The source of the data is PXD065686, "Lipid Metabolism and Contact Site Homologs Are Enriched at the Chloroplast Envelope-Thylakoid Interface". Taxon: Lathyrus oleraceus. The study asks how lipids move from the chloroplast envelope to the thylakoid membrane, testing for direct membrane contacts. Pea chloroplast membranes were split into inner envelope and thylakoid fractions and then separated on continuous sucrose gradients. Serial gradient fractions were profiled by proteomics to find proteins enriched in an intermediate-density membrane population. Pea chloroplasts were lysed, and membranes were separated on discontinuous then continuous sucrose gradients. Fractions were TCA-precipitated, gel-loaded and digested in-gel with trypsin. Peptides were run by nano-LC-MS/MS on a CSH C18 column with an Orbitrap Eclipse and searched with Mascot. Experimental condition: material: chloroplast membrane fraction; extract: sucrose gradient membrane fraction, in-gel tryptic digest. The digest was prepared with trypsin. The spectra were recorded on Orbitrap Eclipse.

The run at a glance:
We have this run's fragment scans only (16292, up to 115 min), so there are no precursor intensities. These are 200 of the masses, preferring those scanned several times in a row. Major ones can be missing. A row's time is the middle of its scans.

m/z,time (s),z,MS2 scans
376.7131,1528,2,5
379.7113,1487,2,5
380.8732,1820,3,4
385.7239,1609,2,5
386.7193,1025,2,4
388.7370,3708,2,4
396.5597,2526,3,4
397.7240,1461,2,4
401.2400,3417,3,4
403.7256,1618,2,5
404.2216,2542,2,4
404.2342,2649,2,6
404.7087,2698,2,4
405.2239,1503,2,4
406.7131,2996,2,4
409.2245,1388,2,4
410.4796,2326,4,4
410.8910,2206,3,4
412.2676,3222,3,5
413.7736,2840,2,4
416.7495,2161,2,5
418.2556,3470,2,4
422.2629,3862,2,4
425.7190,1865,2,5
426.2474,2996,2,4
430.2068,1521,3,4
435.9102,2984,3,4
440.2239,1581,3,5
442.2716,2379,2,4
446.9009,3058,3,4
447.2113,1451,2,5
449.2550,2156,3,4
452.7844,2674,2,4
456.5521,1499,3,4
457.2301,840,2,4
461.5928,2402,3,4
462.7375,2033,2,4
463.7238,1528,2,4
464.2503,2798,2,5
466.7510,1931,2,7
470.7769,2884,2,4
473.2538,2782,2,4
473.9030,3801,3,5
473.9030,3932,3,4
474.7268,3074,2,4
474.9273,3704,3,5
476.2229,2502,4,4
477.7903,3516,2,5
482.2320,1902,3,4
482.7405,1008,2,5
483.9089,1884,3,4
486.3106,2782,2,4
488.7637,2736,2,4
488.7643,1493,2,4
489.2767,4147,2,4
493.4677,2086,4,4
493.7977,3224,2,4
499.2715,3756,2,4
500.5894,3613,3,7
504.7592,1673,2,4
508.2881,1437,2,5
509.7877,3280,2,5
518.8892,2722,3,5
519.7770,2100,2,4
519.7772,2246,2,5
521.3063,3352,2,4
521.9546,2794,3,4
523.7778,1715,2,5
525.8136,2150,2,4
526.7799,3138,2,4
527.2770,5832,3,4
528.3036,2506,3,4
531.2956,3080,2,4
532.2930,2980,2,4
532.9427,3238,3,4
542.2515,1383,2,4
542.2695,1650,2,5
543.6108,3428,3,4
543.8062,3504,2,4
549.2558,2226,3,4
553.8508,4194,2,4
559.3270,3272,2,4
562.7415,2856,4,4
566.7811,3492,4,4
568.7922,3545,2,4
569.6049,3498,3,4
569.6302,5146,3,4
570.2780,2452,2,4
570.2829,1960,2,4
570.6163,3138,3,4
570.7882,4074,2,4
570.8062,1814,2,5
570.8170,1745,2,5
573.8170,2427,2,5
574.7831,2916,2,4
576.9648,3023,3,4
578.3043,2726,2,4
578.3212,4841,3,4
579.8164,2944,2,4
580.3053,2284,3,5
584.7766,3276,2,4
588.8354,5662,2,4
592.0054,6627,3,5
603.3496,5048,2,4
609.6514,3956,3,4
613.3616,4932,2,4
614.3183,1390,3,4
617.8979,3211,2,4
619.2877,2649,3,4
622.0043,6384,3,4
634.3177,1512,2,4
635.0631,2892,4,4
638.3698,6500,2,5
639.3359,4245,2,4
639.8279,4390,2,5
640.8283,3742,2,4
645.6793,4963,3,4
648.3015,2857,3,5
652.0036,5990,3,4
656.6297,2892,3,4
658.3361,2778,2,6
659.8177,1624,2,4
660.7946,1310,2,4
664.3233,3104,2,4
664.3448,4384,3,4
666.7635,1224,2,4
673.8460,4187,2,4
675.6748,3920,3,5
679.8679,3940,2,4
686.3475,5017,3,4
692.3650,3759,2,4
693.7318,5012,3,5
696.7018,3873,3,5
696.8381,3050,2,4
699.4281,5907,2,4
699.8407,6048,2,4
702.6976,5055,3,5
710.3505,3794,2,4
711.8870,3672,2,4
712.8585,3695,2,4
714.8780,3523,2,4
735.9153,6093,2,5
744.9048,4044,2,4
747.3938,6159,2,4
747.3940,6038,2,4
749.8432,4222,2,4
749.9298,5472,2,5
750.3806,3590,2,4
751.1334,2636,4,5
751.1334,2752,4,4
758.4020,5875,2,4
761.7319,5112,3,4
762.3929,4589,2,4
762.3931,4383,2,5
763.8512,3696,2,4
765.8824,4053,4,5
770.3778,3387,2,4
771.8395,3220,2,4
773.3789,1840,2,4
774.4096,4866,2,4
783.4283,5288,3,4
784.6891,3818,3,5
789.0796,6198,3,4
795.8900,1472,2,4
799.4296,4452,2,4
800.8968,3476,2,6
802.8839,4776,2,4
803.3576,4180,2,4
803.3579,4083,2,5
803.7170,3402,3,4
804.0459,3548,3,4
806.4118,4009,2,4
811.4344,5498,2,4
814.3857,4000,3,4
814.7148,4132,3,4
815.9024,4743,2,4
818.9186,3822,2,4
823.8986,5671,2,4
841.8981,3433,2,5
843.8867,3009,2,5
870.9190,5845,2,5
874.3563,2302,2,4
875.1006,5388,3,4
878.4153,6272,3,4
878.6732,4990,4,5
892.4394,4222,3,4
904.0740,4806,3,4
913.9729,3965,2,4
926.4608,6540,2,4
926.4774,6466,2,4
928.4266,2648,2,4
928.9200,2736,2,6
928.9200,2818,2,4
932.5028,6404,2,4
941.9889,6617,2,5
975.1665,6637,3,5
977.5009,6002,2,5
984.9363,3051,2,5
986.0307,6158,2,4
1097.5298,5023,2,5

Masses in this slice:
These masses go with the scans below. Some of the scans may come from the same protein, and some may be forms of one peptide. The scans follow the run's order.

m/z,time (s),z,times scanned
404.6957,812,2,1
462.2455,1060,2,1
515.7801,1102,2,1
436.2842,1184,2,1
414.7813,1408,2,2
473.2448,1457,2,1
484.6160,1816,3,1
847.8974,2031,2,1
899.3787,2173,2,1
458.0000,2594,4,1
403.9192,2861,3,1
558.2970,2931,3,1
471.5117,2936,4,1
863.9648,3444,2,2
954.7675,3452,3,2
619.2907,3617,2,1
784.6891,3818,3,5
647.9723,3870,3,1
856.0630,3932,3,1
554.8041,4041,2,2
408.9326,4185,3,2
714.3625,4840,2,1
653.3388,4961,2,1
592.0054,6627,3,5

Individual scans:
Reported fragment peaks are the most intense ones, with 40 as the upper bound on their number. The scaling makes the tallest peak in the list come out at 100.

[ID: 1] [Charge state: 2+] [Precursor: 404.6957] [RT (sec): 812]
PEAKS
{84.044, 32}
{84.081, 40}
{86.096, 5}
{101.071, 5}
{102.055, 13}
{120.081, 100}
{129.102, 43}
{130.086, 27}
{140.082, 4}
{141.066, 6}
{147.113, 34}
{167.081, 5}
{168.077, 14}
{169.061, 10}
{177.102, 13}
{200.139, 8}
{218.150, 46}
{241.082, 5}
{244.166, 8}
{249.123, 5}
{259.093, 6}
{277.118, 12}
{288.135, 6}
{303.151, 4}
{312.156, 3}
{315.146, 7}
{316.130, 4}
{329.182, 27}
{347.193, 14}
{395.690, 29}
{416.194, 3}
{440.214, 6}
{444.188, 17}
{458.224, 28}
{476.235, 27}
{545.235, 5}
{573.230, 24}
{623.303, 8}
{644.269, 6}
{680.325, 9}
Assigned peaks: y1 at 147.113; y2 at 218.150; y3 at 347.193; y4 at 476.235; y5 at 623.303; y5(2+) at 312.156; y6 at 680.325; y1-H2O at 129.102; y1-NH3 at 130.086; y2-H2O at 200.139; y3-H2O at 329.182; y4-H2O at 458.224; y5-H2O(2+) at 303.151; b2-H2O at 168.077; b2-NH3 at 169.061; b3-H2O at 315.146; b3-NH3 at 316.130; b4-H2O at 444.188; b5-H2O at 573.230; b6-H2O at 644.269; a1 at 101.071; parent-H2O(2+) at 395.690; int. EE-H2O at 241.082; int. FE-CO at 249.123; int. EE at 259.093; int. FE at 277.118; immonium E-H2O at 84.044; immonium K-NH3 at 84.081; immonium E at 102.055; immonium F at 120.081
Assignment: QGFEEAK
Confidence: high, 99%
Runners-up: -
From: signal-recognition-particle GTPase (KIW84_031312, A0A9D4XQV9)

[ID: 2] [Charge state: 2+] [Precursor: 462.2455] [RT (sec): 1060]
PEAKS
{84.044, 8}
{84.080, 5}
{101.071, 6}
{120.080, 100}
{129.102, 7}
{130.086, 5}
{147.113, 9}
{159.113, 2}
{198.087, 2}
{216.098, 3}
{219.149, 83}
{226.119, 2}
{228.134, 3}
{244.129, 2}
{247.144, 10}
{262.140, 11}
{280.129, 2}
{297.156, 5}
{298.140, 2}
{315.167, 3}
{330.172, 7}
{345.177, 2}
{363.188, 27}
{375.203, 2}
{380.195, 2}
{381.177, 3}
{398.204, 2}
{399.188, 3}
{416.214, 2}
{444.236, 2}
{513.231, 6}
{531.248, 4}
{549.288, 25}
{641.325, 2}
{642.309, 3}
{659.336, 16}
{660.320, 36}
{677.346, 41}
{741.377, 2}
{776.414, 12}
Assigned peaks: y1 at 147.113; y2 at 262.140; y3 at 363.188; y5 at 549.288; y6 at 677.346; y7 at 776.414; b2 at 247.144; b3 at 375.203; y1-H2O at 129.102; y1-NH3 at 130.086; y2-H2O at 244.129; y3-H2O at 345.177; y6-H2O at 659.336; y6-NH3 at 660.320; y6-H2O(2+) at 330.172; y7-NH3(2+) at 380.195; a2 at 219.149; int. QS-H2O at 198.087; int. QS at 216.098; int. VQ at 228.134; int. VQS-H2O at 297.156; int. VQS at 315.167; int. QSVT at 416.214; immonium Q-NH3 at 84.044; immonium K-NH3 at 84.080; immonium Q at 101.071; immonium F at 120.080
Assignment: FVQSVTDK
Confidence: high, 99%
Runners-up: -
From: signal-recognition-particle GTPase (KIW84_031312, A0A9D4XQV9)

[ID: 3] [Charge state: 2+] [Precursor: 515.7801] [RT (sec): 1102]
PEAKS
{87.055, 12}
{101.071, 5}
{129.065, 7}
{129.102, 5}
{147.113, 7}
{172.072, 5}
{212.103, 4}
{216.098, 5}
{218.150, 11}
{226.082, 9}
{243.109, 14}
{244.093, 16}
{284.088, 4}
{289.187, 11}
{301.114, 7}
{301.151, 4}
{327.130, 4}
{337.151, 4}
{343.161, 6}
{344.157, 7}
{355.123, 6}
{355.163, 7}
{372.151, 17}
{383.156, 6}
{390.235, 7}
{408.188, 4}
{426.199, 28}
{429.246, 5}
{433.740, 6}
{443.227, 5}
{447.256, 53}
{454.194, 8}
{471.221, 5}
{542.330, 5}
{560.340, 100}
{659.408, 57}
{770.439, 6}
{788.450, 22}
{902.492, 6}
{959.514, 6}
Assigned peaks: y1 at 147.113; y2 at 218.150; y3 at 289.187; y4 at 390.235; y5 at 447.256; y6 at 560.340; y7 at 659.408; y8 at 788.450; y9 at 902.492; y10 at 959.514; b2 at 129.065; b3 at 243.109; b4 at 372.151; b5 at 471.221; y1-H2O at 129.102; y5-H2O at 429.246; y6-H2O at 542.330; y8-H2O at 770.439; b3-NH3 at 226.082; b4-NH3 at 355.123; b5-NH3 at 454.194; a2 at 101.071; a4 at 344.157; a5 at 443.227; int. GN at 172.072; int. NE-CO at 216.098; int. NE at 244.093; int. GNE at 301.114; int. GTAA at 301.151; int. NEV at 343.161; immonium N at 87.055
Assignment: AGNEVLGTAAK
Confidence: high, 99%
Runners-up: -
From: a variant or close relative of RuBisCO large subunit-binding protein subunit beta, chloroplastic (P08927)

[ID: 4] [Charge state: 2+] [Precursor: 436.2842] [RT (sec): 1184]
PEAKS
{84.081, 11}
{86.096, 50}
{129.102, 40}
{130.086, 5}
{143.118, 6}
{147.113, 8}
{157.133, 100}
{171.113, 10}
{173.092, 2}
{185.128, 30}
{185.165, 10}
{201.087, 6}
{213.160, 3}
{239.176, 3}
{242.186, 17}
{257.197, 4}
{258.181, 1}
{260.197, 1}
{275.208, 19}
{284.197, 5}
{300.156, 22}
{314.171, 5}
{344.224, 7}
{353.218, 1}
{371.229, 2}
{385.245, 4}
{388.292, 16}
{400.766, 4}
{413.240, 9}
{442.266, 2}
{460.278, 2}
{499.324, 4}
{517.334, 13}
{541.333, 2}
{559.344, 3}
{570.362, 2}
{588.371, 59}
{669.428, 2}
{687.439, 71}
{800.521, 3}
Assigned peaks: y1 at 147.113; y2 at 275.208; y3 at 388.292; y4 at 517.334; y5 at 588.371; y6 at 687.439; y6(2+) at 344.224; y7 at 800.521; y7(2+) at 400.766; b2 at 185.128; b3 at 284.197; y1-H2O at 129.102; y1-NH3 at 130.086; y2-H2O at 257.197; y2-NH3 at 258.181; y4-H2O at 499.324; y5-H2O at 570.362; y6-H2O at 669.428; a2 at 157.133; int. VA-CO at 143.118; int. VA at 171.113; int. AE-CO at 173.092; int. LV-CO at 185.165; int. AE at 201.087; int. LV at 213.160; int. LK at 242.186; int. VAE at 300.156; int. AEL at 314.171; int. ELK-H2O at 353.218; int. ELK at 371.229; int. LVAE at 413.240; int. AELK at 442.266; immonium K-NH3 at 84.081; immonium L/I at 86.096
Assignment: ALVAELKK
Confidence: high, 99%
Runners-up: -
From: RuBisCO large subunit-binding protein subunit beta, chloroplastic (P08927)

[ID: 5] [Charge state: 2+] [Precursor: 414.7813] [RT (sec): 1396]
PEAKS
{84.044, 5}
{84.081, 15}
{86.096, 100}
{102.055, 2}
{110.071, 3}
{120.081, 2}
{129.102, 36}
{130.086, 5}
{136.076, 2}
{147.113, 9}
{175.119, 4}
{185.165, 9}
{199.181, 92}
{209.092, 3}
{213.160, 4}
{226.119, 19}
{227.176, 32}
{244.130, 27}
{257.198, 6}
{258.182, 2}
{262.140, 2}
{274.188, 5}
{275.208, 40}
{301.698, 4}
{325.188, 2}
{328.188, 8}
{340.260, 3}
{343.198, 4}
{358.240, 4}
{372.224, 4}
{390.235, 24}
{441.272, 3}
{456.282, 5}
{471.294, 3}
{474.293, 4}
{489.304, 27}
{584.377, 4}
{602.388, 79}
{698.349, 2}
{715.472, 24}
Assigned peaks: y1 at 147.113; y2 at 275.208; y3 at 390.235; y4 at 489.304; y5 at 602.388; y5(2+) at 301.698; y6 at 715.472; y6(2+) at 358.240; b2 at 227.176; b3 at 340.260; y1-H2O at 129.102; y1-NH3 at 130.086; y2-H2O at 257.198; y2-NH3 at 258.182; y3-H2O at 372.224; y4-H2O at 471.294; y5-H2O at 584.377; a2 at 199.181; int. LV-CO at 185.165; int. LV at 213.160; int. DK at 244.130; int. LVD at 328.188; int. VDK at 343.198; int. LLVD at 441.272; int. LVDK at 456.282; immonium K-NH3 at 84.081; immonium L/I at 86.096
Assignment: LLLVDKK
Confidence: high, 99%
Runners-up: -
From: RuBisCO large subunit-binding protein subunit beta, chloroplastic (P08927)

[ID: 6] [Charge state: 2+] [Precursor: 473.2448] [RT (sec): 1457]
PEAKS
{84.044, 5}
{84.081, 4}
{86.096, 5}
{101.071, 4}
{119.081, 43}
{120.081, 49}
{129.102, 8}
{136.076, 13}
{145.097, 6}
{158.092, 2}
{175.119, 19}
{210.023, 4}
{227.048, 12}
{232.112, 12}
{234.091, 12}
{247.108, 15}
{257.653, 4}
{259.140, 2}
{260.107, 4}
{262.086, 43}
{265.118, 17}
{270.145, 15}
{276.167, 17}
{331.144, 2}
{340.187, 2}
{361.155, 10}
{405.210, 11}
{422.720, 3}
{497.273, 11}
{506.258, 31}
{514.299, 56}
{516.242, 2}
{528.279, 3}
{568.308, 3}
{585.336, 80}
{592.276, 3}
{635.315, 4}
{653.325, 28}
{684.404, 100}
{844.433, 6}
Assigned peaks: y1 at 175.119; y4 at 514.299; y4(2+) at 257.653; y5 at 585.336; y6 at 684.404; y7 at 844.433; y7(2+) at 422.720; b2 at 262.086; b3 at 361.155; y1-NH3 at 158.092; y4-NH3 at 497.273; y5-NH3 at 568.308; a2 at 234.091; int. C(+57.02)V-CO at 232.112; int. C(+57.02)V at 260.107; int. C(+57.02)VA at 331.144; int. PLE at 340.187; immonium E-H2O at 84.044; immonium L/I at 86.096
Assignment: TC(+57.02)VAPLER
Confidence: high, 99%
Runners-up: -
From: Mitochondrial adenine nucleotide transporter BTL3 (KIW84_054018, A0A9D4WUH5)

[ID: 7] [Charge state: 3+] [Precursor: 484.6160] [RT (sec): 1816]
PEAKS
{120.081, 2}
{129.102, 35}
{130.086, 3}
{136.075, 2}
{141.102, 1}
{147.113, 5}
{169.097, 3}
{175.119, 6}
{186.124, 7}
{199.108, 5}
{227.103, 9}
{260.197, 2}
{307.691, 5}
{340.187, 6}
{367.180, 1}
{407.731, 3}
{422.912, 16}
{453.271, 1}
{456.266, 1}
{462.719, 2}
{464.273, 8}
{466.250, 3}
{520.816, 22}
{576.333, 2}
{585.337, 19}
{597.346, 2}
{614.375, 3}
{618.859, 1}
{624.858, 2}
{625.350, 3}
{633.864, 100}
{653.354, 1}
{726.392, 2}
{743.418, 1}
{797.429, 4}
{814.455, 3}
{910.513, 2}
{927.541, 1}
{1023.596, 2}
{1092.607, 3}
Assigned peaks: y1 at 175.119; y5 at 614.375; y5(2+) at 307.691; y6 at 743.418; y7 at 814.455; y7(2+) at 407.731; y8 at 927.541; y8(2+) at 464.273; y9(2+) at 520.816; y10(2+) at 585.337; y11(2+) at 633.864; y11(3+) at 422.912; b2 at 186.124; y5-NH3 at 597.346; y6-NH3 at 726.392; y7-NH3 at 797.429; y8-NH3 at 910.513; y9-NH3 at 1023.596; y10-H2O(2+) at 576.333; y11-H2O(2+) at 624.858; y11-NH3(2+) at 625.350; b2-NH3 at 169.097; int. PE-CO at 199.108; int. PE at 227.103; int. PEL at 340.187; int. PELL at 453.271; int. PELLAE at 653.354
Assignment: GKPELLAESPVRR
Confidence: high, 99%
Runners-up: -
From: signal-recognition-particle GTPase (KIW84_031312, A0A9D4XQV9)

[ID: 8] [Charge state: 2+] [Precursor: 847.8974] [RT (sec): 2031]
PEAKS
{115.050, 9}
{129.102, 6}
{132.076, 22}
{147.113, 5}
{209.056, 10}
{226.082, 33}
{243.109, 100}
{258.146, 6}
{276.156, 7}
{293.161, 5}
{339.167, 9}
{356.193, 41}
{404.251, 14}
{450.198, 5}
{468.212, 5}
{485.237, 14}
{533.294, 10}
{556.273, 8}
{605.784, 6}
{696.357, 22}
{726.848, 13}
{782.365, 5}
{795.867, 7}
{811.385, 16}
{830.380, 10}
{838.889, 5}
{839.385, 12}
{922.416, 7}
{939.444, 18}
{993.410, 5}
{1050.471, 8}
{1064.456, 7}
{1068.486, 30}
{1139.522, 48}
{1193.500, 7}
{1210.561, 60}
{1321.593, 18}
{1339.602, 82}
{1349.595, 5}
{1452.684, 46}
Assigned peaks: y1 at 147.113; y2 at 276.156; y3 at 404.251; y4 at 533.294; y5 at 696.357; y6 at 811.385; y7 at 939.444; y8 at 1068.486; y9 at 1139.522; y10 at 1210.561; y10(2+) at 605.784; y11 at 1339.602; y12 at 1452.684; y12(2+) at 726.848; b2 at 243.109; b3 at 356.193; b4 at 485.237; b5 at 556.273; y1-H2O at 129.102; y2-H2O at 258.146; y7-NH3 at 922.416; y8-H2O at 1050.471; y11-H2O at 1321.593; y13-NH3(2+) at 782.365; b2-NH3 at 226.082; b3-NH3 at 339.167; b4-NH3 at 468.212; parent-H2O(2+) at 838.889; parent-NH3(2+) at 839.385
Assignment: NQIEAAEQDYEKEK
Confidence: high, 99%
Runners-up: -
From: a variant or close relative of RuBisCO large subunit-binding protein subunit beta, chloroplastic (P08927)

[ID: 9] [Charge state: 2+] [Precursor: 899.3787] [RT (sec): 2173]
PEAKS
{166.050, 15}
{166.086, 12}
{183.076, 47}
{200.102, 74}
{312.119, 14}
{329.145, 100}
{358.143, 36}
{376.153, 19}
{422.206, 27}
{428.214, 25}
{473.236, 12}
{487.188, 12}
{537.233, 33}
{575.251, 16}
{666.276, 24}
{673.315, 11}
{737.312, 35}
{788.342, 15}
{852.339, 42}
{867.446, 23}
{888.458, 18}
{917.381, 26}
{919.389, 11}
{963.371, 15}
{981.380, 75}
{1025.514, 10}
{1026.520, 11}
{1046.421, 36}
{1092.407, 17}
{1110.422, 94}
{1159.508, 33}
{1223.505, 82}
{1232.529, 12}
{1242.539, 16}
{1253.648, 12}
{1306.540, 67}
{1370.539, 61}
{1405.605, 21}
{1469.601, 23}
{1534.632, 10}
Assigned peaks: y3 at 422.206; y4 at 537.233; y5 at 666.276; y6 at 737.312; y7 at 852.339; y8 at 981.380; y9 at 1110.422; y10 at 1223.505; y11 at 1370.539; y12 at 1469.601; b2 at 200.102; b3 at 329.145; b4 at 428.214; b5 at 575.251; y4-CH4SO at 473.236; y6-CH4SO at 673.315; y7-CH4SO at 788.342; y8-CH4SO at 917.381; y8-H2O at 963.371; y9-CH4SO at 1046.421; y9-H2O at 1092.407; y10-CH4SO at 1159.508; y11-CH4SO at 1306.540; y12-CH4SO at 1405.605; b2-NH3 at 183.076; b3-NH3 at 312.119; int. EVM(+15.99)-H2O at 358.143; int. EVM(+15.99) at 376.153
Assignment: AQEVM(+15.99)LEEDAEDM(+15.99)QK
Confidence: high, 99%
Runners-up: -
From: signal-recognition-particle GTPase (KIW84_031312, A0A9D4XQV9)

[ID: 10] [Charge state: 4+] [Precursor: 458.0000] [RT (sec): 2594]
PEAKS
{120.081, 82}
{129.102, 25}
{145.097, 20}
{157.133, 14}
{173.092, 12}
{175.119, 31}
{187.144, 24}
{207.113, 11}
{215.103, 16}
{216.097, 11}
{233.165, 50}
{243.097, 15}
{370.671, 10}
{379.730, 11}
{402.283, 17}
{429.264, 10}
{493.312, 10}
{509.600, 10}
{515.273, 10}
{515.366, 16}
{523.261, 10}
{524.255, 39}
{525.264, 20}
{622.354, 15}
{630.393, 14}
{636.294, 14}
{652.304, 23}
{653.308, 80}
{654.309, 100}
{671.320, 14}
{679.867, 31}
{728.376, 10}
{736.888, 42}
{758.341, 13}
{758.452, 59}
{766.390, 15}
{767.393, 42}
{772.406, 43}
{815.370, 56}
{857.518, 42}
Assigned peaks: y1 at 175.119; y3 at 402.283; y4 at 515.366; y5 at 630.393; y7 at 758.452; y7(2+) at 379.730; y8 at 857.518; y8(2+) at 429.264; y9(2+) at 493.312; y11(2+) at 622.354; y12(2+) at 679.867; y13(2+) at 736.888; y14(2+) at 772.406; y14(3+) at 515.273; b2 at 173.092; y13-NH3(2+) at 728.376; a2 at 145.097
Assignment: ATLANDEEKVGADIVKR
Confidence: high, 99%
Runners-up: -
From: a variant or close relative of RuBisCO large subunit-binding protein subunit beta, chloroplastic (P08927)

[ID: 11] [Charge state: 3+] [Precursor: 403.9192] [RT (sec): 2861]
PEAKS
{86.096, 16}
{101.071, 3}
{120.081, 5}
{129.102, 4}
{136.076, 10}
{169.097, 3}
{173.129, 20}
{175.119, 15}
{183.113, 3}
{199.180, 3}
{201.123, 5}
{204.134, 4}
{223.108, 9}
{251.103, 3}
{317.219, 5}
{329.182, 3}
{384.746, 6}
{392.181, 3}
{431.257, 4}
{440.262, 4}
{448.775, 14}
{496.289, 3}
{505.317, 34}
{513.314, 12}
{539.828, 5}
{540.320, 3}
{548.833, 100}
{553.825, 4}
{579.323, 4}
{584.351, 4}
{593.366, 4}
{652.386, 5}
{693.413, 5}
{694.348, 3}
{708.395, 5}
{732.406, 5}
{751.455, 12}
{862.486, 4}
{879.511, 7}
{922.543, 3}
Assigned peaks: no assignments
Assignment: unassigned

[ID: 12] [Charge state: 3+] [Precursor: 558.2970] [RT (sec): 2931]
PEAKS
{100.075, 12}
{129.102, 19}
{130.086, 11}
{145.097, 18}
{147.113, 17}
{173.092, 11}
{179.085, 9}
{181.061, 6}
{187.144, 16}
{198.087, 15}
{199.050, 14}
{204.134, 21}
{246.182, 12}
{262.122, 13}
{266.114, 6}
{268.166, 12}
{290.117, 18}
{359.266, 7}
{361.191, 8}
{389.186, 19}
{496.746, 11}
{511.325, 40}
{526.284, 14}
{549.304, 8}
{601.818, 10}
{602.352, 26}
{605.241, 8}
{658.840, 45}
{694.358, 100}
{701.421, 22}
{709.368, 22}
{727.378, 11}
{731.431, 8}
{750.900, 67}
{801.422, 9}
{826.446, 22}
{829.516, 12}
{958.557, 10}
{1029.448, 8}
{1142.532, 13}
Against scan 10, the neutral mass is about 156.10 Da lighter. Shared peaks include that scan's b2. Moved by the same mass, divided by the ion's charge: that scan's y3 to 246.182 (y2 here), y4 to 359.266 (y3 here), y7 to 602.352 (y6 here), y8 to 701.421 (y7 here), y12(2+) to 601.818 (y11(2+) here).
Assigned peaks: y1 at 147.113; y2 at 246.182; y3 at 359.266; y6 at 602.352; y7 at 701.421; y8 at 829.516; y9 at 958.557; y11(2+) at 601.818; y12(2+) at 658.840; y13(2+) at 694.358; y14(2+) at 750.900; y15(2+) at 801.422; b2 at 173.092; y1-H2O at 129.102; y1-NH3 at 130.086; b3-H2O at 268.166; a2 at 145.097
Assignment: ATLANDEEKVGADIVK
Confidence: high, 99%
Runners-up: -
From: a variant or close relative of RuBisCO large subunit-binding protein subunit beta, chloroplastic (P08927)

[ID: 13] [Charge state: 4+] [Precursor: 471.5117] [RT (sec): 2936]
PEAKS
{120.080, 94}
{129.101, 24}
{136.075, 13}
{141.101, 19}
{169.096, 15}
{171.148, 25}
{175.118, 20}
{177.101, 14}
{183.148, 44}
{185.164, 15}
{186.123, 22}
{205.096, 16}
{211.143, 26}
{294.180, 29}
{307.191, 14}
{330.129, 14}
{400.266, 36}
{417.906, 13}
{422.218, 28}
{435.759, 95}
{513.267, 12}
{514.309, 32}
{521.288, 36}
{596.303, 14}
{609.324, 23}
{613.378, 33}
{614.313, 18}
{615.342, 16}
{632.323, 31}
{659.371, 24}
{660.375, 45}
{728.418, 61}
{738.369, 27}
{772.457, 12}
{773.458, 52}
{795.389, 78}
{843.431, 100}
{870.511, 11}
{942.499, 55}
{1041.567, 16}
Assigned peaks: y1 at 175.118; y3 at 400.266; y4 at 514.309; y5 at 613.378; y5(2+) at 307.191; y7 at 843.431; y7(2+) at 422.218; y8 at 942.499; y9 at 1041.567; y9(2+) at 521.288; y11(3+) at 417.906; b6 at 632.323; b5-H2O at 513.267; b6-H2O at 614.313; int. VDD at 330.129
Assignment: DKLSSTPLVVDDVNPKR
Confidence: high, 99%
Runners-up: -
From: Uncharacterized protein (KIW84_070139, A0A9D4ZU21)

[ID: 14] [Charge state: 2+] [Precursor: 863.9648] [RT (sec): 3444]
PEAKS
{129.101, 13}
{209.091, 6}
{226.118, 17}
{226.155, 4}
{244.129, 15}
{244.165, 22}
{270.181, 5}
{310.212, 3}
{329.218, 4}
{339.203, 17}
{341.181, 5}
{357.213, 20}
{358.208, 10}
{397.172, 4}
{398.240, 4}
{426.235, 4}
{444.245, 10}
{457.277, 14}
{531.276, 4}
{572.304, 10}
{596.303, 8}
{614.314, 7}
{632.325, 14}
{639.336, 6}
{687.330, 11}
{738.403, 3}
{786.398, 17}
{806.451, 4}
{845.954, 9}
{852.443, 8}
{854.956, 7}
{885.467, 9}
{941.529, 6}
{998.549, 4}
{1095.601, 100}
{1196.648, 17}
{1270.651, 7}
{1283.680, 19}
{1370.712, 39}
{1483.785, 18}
Compared with scan 13, this peptide measures about 156.10 Da lighter. The peaks in common include scan 13's b6. Shifted by that mass: scan 13's y3 to 244.165 (y2 here), y4 to 358.208 (y3 here), y5 to 457.277 (y4 here), y7 to 687.330 (y6 here), y8 to 786.398 (y7 here).
Assigned peaks: y2 at 244.165; y3 at 358.208; y4 at 457.277; y5 at 572.304; y6 at 687.330; y7 at 786.398; y8 at 885.467; y9 at 998.549; y10 at 1095.601; y11 at 1196.648; y12 at 1283.680; y13 at 1370.712; y15(2+) at 806.451; b2 at 244.129; b3 at 357.213; b4 at 444.245; b5 at 531.276; b6 at 632.325; b9 at 941.529; b12 at 1270.651; y1-H2O at 129.101; y2-H2O at 226.155; y3-NH3 at 341.181; b2-H2O at 226.118; b3-H2O at 339.203; b4-H2O at 426.235; b6-H2O at 614.314; a3 at 329.218; parent-H2O(2+) at 854.956; int. PLV at 310.212; int. PLVVDD at 639.336
Assignment: DKLSSTPLVVDDVNPK
Confidence: high, 99%
Runners-up: -
From: Uncharacterized protein (KIW84_070139, A0A9D4ZU21)

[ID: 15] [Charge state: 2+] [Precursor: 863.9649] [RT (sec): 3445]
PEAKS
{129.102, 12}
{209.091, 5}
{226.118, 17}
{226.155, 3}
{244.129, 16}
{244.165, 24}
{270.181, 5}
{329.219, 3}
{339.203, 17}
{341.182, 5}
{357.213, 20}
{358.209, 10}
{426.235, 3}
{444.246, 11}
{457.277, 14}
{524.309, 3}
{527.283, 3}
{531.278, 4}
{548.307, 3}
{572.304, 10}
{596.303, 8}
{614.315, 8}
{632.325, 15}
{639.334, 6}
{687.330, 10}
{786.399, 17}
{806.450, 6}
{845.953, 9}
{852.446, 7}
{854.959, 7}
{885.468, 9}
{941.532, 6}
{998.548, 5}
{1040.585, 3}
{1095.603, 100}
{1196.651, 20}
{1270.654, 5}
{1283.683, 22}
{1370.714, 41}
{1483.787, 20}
The same precursor as scan 14 and at about the same time. The peaks in common include scan 14's y7, y8, y9, y10, y11, y12, y13 and y15(2+).
Assigned peaks: y2 at 244.165; y3 at 358.209; y4 at 457.277; y5 at 572.304; y6 at 687.330; y7 at 786.399; y8 at 885.468; y9 at 998.548; y10 at 1095.603; y10(2+) at 548.307; y11 at 1196.651; y12 at 1283.683; y13 at 1370.714; y15(2+) at 806.450; b2 at 244.129; b3 at 357.213; b4 at 444.246; b5 at 531.278; b6 at 632.325; b9 at 941.532; b12 at 1270.654; y1-H2O at 129.102; y2-H2O at 226.155; y3-NH3 at 341.182; b2-H2O at 226.118; b3-H2O at 339.203; b4-H2O at 426.235; b6-H2O at 614.315; a3 at 329.219; parent-H2O(2+) at 854.959; int. PLVVD at 524.309; int. PLVVDD at 639.334
Assignment: DKLSSTPLVVDDVNPK
Confidence: high, 99%
Runners-up: -
From: Uncharacterized protein (KIW84_070139, A0A9D4ZU21)

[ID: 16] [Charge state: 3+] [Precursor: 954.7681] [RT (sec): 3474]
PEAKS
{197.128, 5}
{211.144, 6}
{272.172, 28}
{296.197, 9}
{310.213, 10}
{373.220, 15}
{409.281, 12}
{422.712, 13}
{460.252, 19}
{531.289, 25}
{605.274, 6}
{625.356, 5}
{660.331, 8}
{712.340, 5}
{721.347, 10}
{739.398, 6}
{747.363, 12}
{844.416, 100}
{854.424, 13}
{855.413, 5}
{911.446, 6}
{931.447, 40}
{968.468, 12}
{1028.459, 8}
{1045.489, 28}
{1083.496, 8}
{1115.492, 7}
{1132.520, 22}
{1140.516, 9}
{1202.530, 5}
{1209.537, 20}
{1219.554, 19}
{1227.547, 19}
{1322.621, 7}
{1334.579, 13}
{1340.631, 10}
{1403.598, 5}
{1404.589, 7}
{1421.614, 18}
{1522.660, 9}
Assigned peaks: no assignments
Assignment: unassigned

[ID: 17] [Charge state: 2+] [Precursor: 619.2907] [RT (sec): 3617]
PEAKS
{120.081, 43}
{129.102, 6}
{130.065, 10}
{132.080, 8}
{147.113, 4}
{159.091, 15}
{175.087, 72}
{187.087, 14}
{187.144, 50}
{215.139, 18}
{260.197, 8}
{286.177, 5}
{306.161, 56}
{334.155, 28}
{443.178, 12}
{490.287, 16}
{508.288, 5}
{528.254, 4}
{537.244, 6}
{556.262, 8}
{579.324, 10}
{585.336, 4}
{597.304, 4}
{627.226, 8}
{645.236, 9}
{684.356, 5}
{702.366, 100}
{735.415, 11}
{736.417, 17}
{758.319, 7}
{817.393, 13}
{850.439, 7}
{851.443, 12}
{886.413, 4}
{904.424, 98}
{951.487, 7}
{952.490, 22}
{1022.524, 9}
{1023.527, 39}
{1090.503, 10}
Assigned peaks: y1 at 147.113; y2 at 260.197; y4 at 490.287; y6 at 702.366; y7 at 817.393; y8 at 904.424; y9 at 1090.503; b2 at 334.155; y1-H2O at 129.102; y6-H2O at 684.356; y8-H2O at 886.413; y9-NH3(2+) at 537.244; a2 at 306.161; int. PDTE at 443.178; int. PDTEL at 556.262; immonium F at 120.081; immonium W at 159.091
Assignment: FWSDPDTELK
Confidence: high, 99%
Runners-up: -
From: Beta-glucosidase-like sfr2 (KIW84_040807, A0A9D4X830)
Probably co-isolated: TLATDGVAGLYR/2 at m/z 618.83, with b2 at 215.139; b3 at 286.177; y4 at 508.288; y5 at 579.324; y7 at 735.415; y8 at 850.439; y9 at 951.487; y10 at 1022.524

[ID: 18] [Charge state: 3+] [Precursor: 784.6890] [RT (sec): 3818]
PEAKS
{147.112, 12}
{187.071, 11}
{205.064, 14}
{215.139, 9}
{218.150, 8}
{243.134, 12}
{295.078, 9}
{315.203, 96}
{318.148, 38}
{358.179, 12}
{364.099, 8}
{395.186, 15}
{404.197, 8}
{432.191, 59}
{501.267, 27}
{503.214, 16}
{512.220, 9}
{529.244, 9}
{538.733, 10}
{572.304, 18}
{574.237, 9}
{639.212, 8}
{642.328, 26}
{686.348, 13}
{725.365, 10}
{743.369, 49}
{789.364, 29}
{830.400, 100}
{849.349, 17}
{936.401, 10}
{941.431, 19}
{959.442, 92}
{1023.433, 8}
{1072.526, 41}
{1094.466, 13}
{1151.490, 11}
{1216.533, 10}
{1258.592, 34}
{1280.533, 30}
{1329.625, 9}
Assigned peaks: no assignments
Assignment: unknown

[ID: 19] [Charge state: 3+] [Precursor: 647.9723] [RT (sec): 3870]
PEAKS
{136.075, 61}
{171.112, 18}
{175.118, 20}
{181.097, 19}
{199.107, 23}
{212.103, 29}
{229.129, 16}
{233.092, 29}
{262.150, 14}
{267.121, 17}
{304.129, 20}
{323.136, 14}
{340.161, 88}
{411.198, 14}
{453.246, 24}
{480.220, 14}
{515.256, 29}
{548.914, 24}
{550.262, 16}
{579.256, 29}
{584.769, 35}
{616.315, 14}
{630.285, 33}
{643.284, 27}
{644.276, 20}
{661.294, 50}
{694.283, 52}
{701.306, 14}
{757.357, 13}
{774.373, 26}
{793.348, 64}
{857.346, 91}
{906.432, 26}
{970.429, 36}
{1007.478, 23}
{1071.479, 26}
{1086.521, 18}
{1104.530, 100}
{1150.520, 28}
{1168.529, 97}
Assigned peaks: y1 at 175.118; y4 at 579.256; y5 at 694.283; y6 at 857.346; y7 at 970.429; y8 at 1071.479; y9 at 1168.529; y9(2+) at 584.769; b6 at 661.294; b7 at 774.373; y4-CH4SO at 515.256; y5-CH4SO at 630.285; y6-CH4SO at 793.348; y7-CH4SO at 906.432; y8-CH4SO at 1007.478; y9-CH4SO at 1104.530; y9-H2O at 1150.520; b2-H2O at 233.092; b3-H2O at 304.129; b6-H2O at 643.284; b7-NH3 at 757.357; int. PT-CO at 171.112; int. PT-H2O at 181.097; int. PT at 199.107; int. PN at 212.103; int. PNQ at 340.161; int. APNQ at 411.198; int. PNQI at 453.246; immonium Y at 136.075
Assignment: YSAPNQIPTIYDM(+15.99)QER
Confidence: high, 99%
Runners-up: -
From: PsbP C-terminal domain-containing protein (KIW84_066365, A0A9D4WJD8)

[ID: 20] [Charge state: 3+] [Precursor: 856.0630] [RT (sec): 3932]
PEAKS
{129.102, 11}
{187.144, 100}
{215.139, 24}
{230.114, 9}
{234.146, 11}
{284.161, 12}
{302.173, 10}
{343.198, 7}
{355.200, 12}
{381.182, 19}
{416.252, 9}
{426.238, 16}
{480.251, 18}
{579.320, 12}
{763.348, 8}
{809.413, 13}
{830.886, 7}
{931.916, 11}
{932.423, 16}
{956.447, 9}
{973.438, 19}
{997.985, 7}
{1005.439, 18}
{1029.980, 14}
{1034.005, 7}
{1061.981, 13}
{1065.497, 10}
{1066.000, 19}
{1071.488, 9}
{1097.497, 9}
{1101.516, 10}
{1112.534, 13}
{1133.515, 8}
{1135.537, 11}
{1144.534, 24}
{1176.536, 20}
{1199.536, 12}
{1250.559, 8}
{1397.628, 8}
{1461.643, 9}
Assigned peaks: no assignments
Assignment: no reliable match

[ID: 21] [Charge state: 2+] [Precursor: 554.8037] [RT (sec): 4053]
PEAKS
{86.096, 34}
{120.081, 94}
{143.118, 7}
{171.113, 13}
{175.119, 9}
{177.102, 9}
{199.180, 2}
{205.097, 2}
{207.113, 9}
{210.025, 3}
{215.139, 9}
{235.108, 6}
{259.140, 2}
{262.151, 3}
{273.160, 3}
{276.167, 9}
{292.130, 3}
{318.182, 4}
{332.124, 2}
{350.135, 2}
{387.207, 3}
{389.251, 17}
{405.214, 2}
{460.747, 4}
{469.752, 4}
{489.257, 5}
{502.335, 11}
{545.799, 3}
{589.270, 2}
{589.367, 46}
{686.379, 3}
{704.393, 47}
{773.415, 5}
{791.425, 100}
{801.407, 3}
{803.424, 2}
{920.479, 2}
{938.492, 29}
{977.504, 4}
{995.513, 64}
Assigned peaks: y1 at 175.119; y2 at 276.167; y3 at 389.251; y4 at 502.335; y5 at 589.367; y6 at 704.393; y7 at 791.425; y8 at 938.492; y8(2+) at 469.752; y9 at 995.513; b2 at 171.113; b3 at 318.182; b4 at 405.214; y2-NH3 at 259.140; y6-H2O at 686.379; y7-H2O at 773.415; y8-H2O at 920.479; y8-H2O(2+) at 460.747; y9-H2O at 977.504; y9-H2O(2+) at 489.257; a2 at 143.118; parent-H2O(2+) at 545.799; int. GF-CO at 177.102; int. GF at 205.097; int. FS-CO at 207.113; int. IT at 215.139; int. FS at 235.108; int. GFS at 292.130; int. FSD-H2O at 332.124; int. FSD at 350.135; immonium L/I at 86.096; immonium F at 120.081
Assignment: LGFSDSIITR
Confidence: high, 99%
Runners-up: -
From: Amine oxidase domain-containing protein (KIW84_015059, A0A9D5BPR0)

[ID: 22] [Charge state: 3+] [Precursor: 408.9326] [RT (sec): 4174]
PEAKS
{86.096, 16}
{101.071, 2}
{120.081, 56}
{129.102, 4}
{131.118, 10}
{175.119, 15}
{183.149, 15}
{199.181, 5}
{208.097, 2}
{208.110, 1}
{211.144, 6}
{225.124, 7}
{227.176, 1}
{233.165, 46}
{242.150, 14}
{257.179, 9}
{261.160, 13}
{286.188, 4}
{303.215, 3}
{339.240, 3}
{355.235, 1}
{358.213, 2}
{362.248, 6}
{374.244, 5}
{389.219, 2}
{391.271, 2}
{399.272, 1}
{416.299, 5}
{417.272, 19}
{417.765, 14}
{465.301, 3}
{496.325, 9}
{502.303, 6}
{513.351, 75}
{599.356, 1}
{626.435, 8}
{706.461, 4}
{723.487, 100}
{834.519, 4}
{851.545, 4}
Assigned peaks: y1 at 175.119; y2 at 303.215; y3 at 416.299; y4 at 513.351; y4(2+) at 257.179; y5 at 626.435; y6 at 723.487; y6(2+) at 362.248; y7 at 851.545; b2 at 261.160; b3 at 374.244; b4 at 502.303; b5 at 599.356; y2-NH3 at 286.188; y3-NH3 at 399.272; y4-NH3 at 496.325; y6-NH3 at 706.461; y7-NH3 at 834.519; y7-NH3(2+) at 417.765; a2 at 233.165; int. PL-CO at 183.149; int. II-CO at 199.181; int. PL at 211.144; int. II at 227.176; int. IQ at 242.150; int. PLK at 339.240; int. IIQ at 355.235; immonium L/I at 86.096; immonium Q at 101.071; immonium F at 120.081
Assignment: FIIQPLPLKR
Confidence: high, 99%
Runners-up: -
From: Beta-glucosidase-like sfr2 (KIW84_040807, A0A9D4X830)

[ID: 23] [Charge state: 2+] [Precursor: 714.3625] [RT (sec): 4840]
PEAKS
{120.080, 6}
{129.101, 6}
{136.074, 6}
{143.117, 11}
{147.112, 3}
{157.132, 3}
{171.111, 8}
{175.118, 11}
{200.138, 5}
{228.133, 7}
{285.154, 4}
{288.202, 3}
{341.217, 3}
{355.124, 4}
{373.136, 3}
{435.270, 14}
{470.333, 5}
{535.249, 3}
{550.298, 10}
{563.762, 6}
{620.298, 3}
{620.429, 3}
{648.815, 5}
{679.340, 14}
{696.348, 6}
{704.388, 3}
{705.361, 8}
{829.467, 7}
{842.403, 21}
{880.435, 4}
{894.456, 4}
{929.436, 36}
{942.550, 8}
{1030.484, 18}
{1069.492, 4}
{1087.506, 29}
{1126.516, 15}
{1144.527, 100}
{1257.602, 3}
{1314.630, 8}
Assigned peaks: y1 at 175.118; y2 at 288.202; y3 at 435.270; y4 at 550.298; y5 at 679.340; y6 at 842.403; y7 at 929.436; y8 at 1030.484; y9 at 1087.506; y10 at 1144.527; y11 at 1257.602; y12 at 1314.630; b2 at 171.111; b4 at 341.217; y9-H2O at 1069.492; y9-H2O(2+) at 535.249; y10-H2O at 1126.516; y10-H2O(2+) at 563.762; y11-H2O(2+) at 620.298; y12-H2O(2+) at 648.815; a2 at 143.117; parent-H2O(2+) at 705.361; int. GIG at 228.133; int. GIGG at 285.154; immonium F at 120.080; immonium Y at 136.074
Assignment: LGIGGTSYEDFIR
Confidence: high, 99%
Runners-up: -
From: a variant or close relative of Uncharacterized protein (KIW84_074752, A0A9D4VUZ6)

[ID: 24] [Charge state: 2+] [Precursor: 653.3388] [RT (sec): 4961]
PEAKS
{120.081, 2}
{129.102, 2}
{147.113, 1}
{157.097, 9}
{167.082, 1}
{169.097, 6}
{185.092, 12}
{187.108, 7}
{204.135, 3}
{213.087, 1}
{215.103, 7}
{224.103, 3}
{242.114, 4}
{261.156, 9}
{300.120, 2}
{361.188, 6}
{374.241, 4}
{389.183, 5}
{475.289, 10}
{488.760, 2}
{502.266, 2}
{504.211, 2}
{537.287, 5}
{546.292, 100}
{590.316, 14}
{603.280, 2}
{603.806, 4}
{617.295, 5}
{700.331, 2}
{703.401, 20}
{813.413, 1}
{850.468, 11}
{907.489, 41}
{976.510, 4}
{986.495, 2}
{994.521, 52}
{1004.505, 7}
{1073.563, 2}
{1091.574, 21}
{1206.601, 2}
Assigned peaks: y1 at 147.113; y2 at 204.135; y3 at 261.156; y4 at 374.241; y5 at 475.289; y6 at 590.316; y7 at 703.401; y8 at 850.468; y9 at 907.489; y10 at 994.521; y11 at 1091.574; y11(2+) at 546.292; y12 at 1206.601; y12(2+) at 603.806; b2 at 215.103; b6 at 603.280; y1-H2O at 129.102; y10-H2O at 976.510; y10-H2O(2+) at 488.760; y11-H2O at 1073.563; y11-H2O(2+) at 537.287; a2 at 187.108; int. PS-CO at 157.097; int. PS-H2O at 167.082; int. PS at 185.092; int. DP at 213.087; int. PSG-H2O at 224.103; int. PSG at 242.114; int. DPS at 300.120; int. PSGF at 389.183; int. PSGFL at 502.266; int. PSGFLD at 617.295; immonium F at 120.081
Assignment: VDPSGFLDTLGGK
Confidence: high, 99%
Runners-up: -
From: Uncharacterized protein (KIW84_070139, A0A9D4ZU21)

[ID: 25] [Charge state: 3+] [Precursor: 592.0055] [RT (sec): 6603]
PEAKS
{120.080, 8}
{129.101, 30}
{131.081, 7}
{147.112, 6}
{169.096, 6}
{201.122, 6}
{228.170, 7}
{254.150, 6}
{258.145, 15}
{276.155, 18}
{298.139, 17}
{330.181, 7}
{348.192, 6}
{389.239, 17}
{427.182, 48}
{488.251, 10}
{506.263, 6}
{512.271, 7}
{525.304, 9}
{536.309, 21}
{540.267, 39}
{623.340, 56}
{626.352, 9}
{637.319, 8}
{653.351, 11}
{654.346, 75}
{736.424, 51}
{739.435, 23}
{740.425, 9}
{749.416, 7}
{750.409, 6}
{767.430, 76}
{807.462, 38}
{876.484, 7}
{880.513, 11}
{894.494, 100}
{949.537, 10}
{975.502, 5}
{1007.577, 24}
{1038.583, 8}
Assigned peaks: y1 at 147.112; y2 at 276.155; y3 at 389.239; y4 at 536.309; y5 at 623.340; y6 at 736.424; y7 at 807.462; y8 at 894.494; y9 at 1007.577; b2 at 228.170; b5 at 525.304; b6 at 654.346; b7 at 767.430; b8 at 880.513; b10 at 1038.583; y1-H2O at 129.101; y2-H2O at 258.145; y8-H2O at 876.484; b5-H2O(2+) at 254.150; b6-NH3 at 637.319; b7-H2O at 749.416; b7-NH3 at 750.409; b9-H2O at 949.537; a6 at 626.352; a7 at 739.435; int. PA at 169.096; int. LS at 201.122; int. PAE at 298.139; int. LSF-H2O at 330.181; int. LSF at 348.192; int. PAEE at 427.182; int. PAEEI at 540.267; int. PAEEIL at 653.351; immonium F at 120.080
Assignment: KVPAEEILSALSFIEK
Confidence: high, 99%
Runners-up: -
From: Uncharacterized protein (KIW84_070139, A0A9D4ZU21)

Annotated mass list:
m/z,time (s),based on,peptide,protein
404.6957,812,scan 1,QGFEEAK,signal-recognition-particle GTPase (A0A9D4XQV9)
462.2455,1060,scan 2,FVQSVTDK,signal-recognition-particle GTPase (A0A9D4XQV9)
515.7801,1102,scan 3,AGNEVLGTAAK,"a variant or close relative of RuBisCO large subunit-binding protein subunit beta, chloroplastic (P08927)"
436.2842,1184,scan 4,ALVAELKK,"RuBisCO large subunit-binding protein subunit beta, chloroplastic (P08927)"
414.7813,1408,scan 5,LLLVDKK,"RuBisCO large subunit-binding protein subunit beta, chloroplastic (P08927)"
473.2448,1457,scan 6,TC(+57.02)VAPLER,Mitochondrial adenine nucleotide transporter BTL3 (A0A9D4WUH5)
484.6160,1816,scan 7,GKPELLAESPVRR,signal-recognition-particle GTPase (A0A9D4XQV9)
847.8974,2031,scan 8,NQIEAAEQDYEKEK,"a variant or close relative of RuBisCO large subunit-binding protein subunit beta, chloroplastic (P08927)"
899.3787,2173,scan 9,AQEVM(+15.99)LEEDAEDM(+15.99)QK,signal-recognition-particle GTPase (A0A9D4XQV9)
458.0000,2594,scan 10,ATLANDEEKVGADIVKR,"a variant or close relative of RuBisCO large subunit-binding protein subunit beta, chloroplastic (P08927)"
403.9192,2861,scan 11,not assigned,-
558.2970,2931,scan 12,ATLANDEEKVGADIVK,"a variant or close relative of RuBisCO large subunit-binding protein subunit beta, chloroplastic (P08927)"
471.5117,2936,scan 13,DKLSSTPLVVDDVNPKR,Uncharacterized protein (A0A9D4ZU21)
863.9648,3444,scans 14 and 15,DKLSSTPLVVDDVNPK,Uncharacterized protein (A0A9D4ZU21)
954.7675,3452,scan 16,not assigned,-
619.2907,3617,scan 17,FWSDPDTELK,Beta-glucosidase-like sfr2 (A0A9D4X830)
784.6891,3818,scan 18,not assigned,-
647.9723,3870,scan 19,YSAPNQIPTIYDM(+15.99)QER,PsbP C-terminal domain-containing protein (A0A9D4WJD8)
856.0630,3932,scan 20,not assigned,-
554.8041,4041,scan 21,LGFSDSIITR,Amine oxidase domain-containing protein (A0A9D5BPR0)
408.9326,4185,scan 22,FIIQPLPLKR,Beta-glucosidase-like sfr2 (A0A9D4X830)
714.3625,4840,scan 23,LGIGGTSYEDFIR,a variant or close relative of Uncharacterized protein (A0A9D4VUZ6)
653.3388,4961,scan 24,VDPSGFLDTLGGK,Uncharacterized protein (A0A9D4ZU21)
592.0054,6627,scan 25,KVPAEEILSALSFIEK,Uncharacterized protein (A0A9D4ZU21)

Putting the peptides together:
- Scans 1, 2, 7 and 9: 4 peptides of signal-recognition-particle GTPase (KIW84_031312, A0A9D4XQV9). These scans cover residues 122-129, 244-250, 377-391 and 457-469 of its 561 residues.
- Scans 3, 4, 5, 8, 10 and 12: 6 peptides of RuBisCO large subunit-binding protein subunit beta, chloroplastic (P08927) or of its close relatives.
- Scans 13, 14, 15, 24 and 25: 4 peptides of Uncharacterized protein (KIW84_070139, A0A9D4ZU21). These scans cover residues 61-77, 94-109 and 112-124 of its 253 residues.
- Scans 17 and 22: 2 peptides of Beta-glucosidase-like sfr2 (KIW84_040807, A0A9D4X830). These scans cover residues 174-183 and 607-616 of its 630 residues.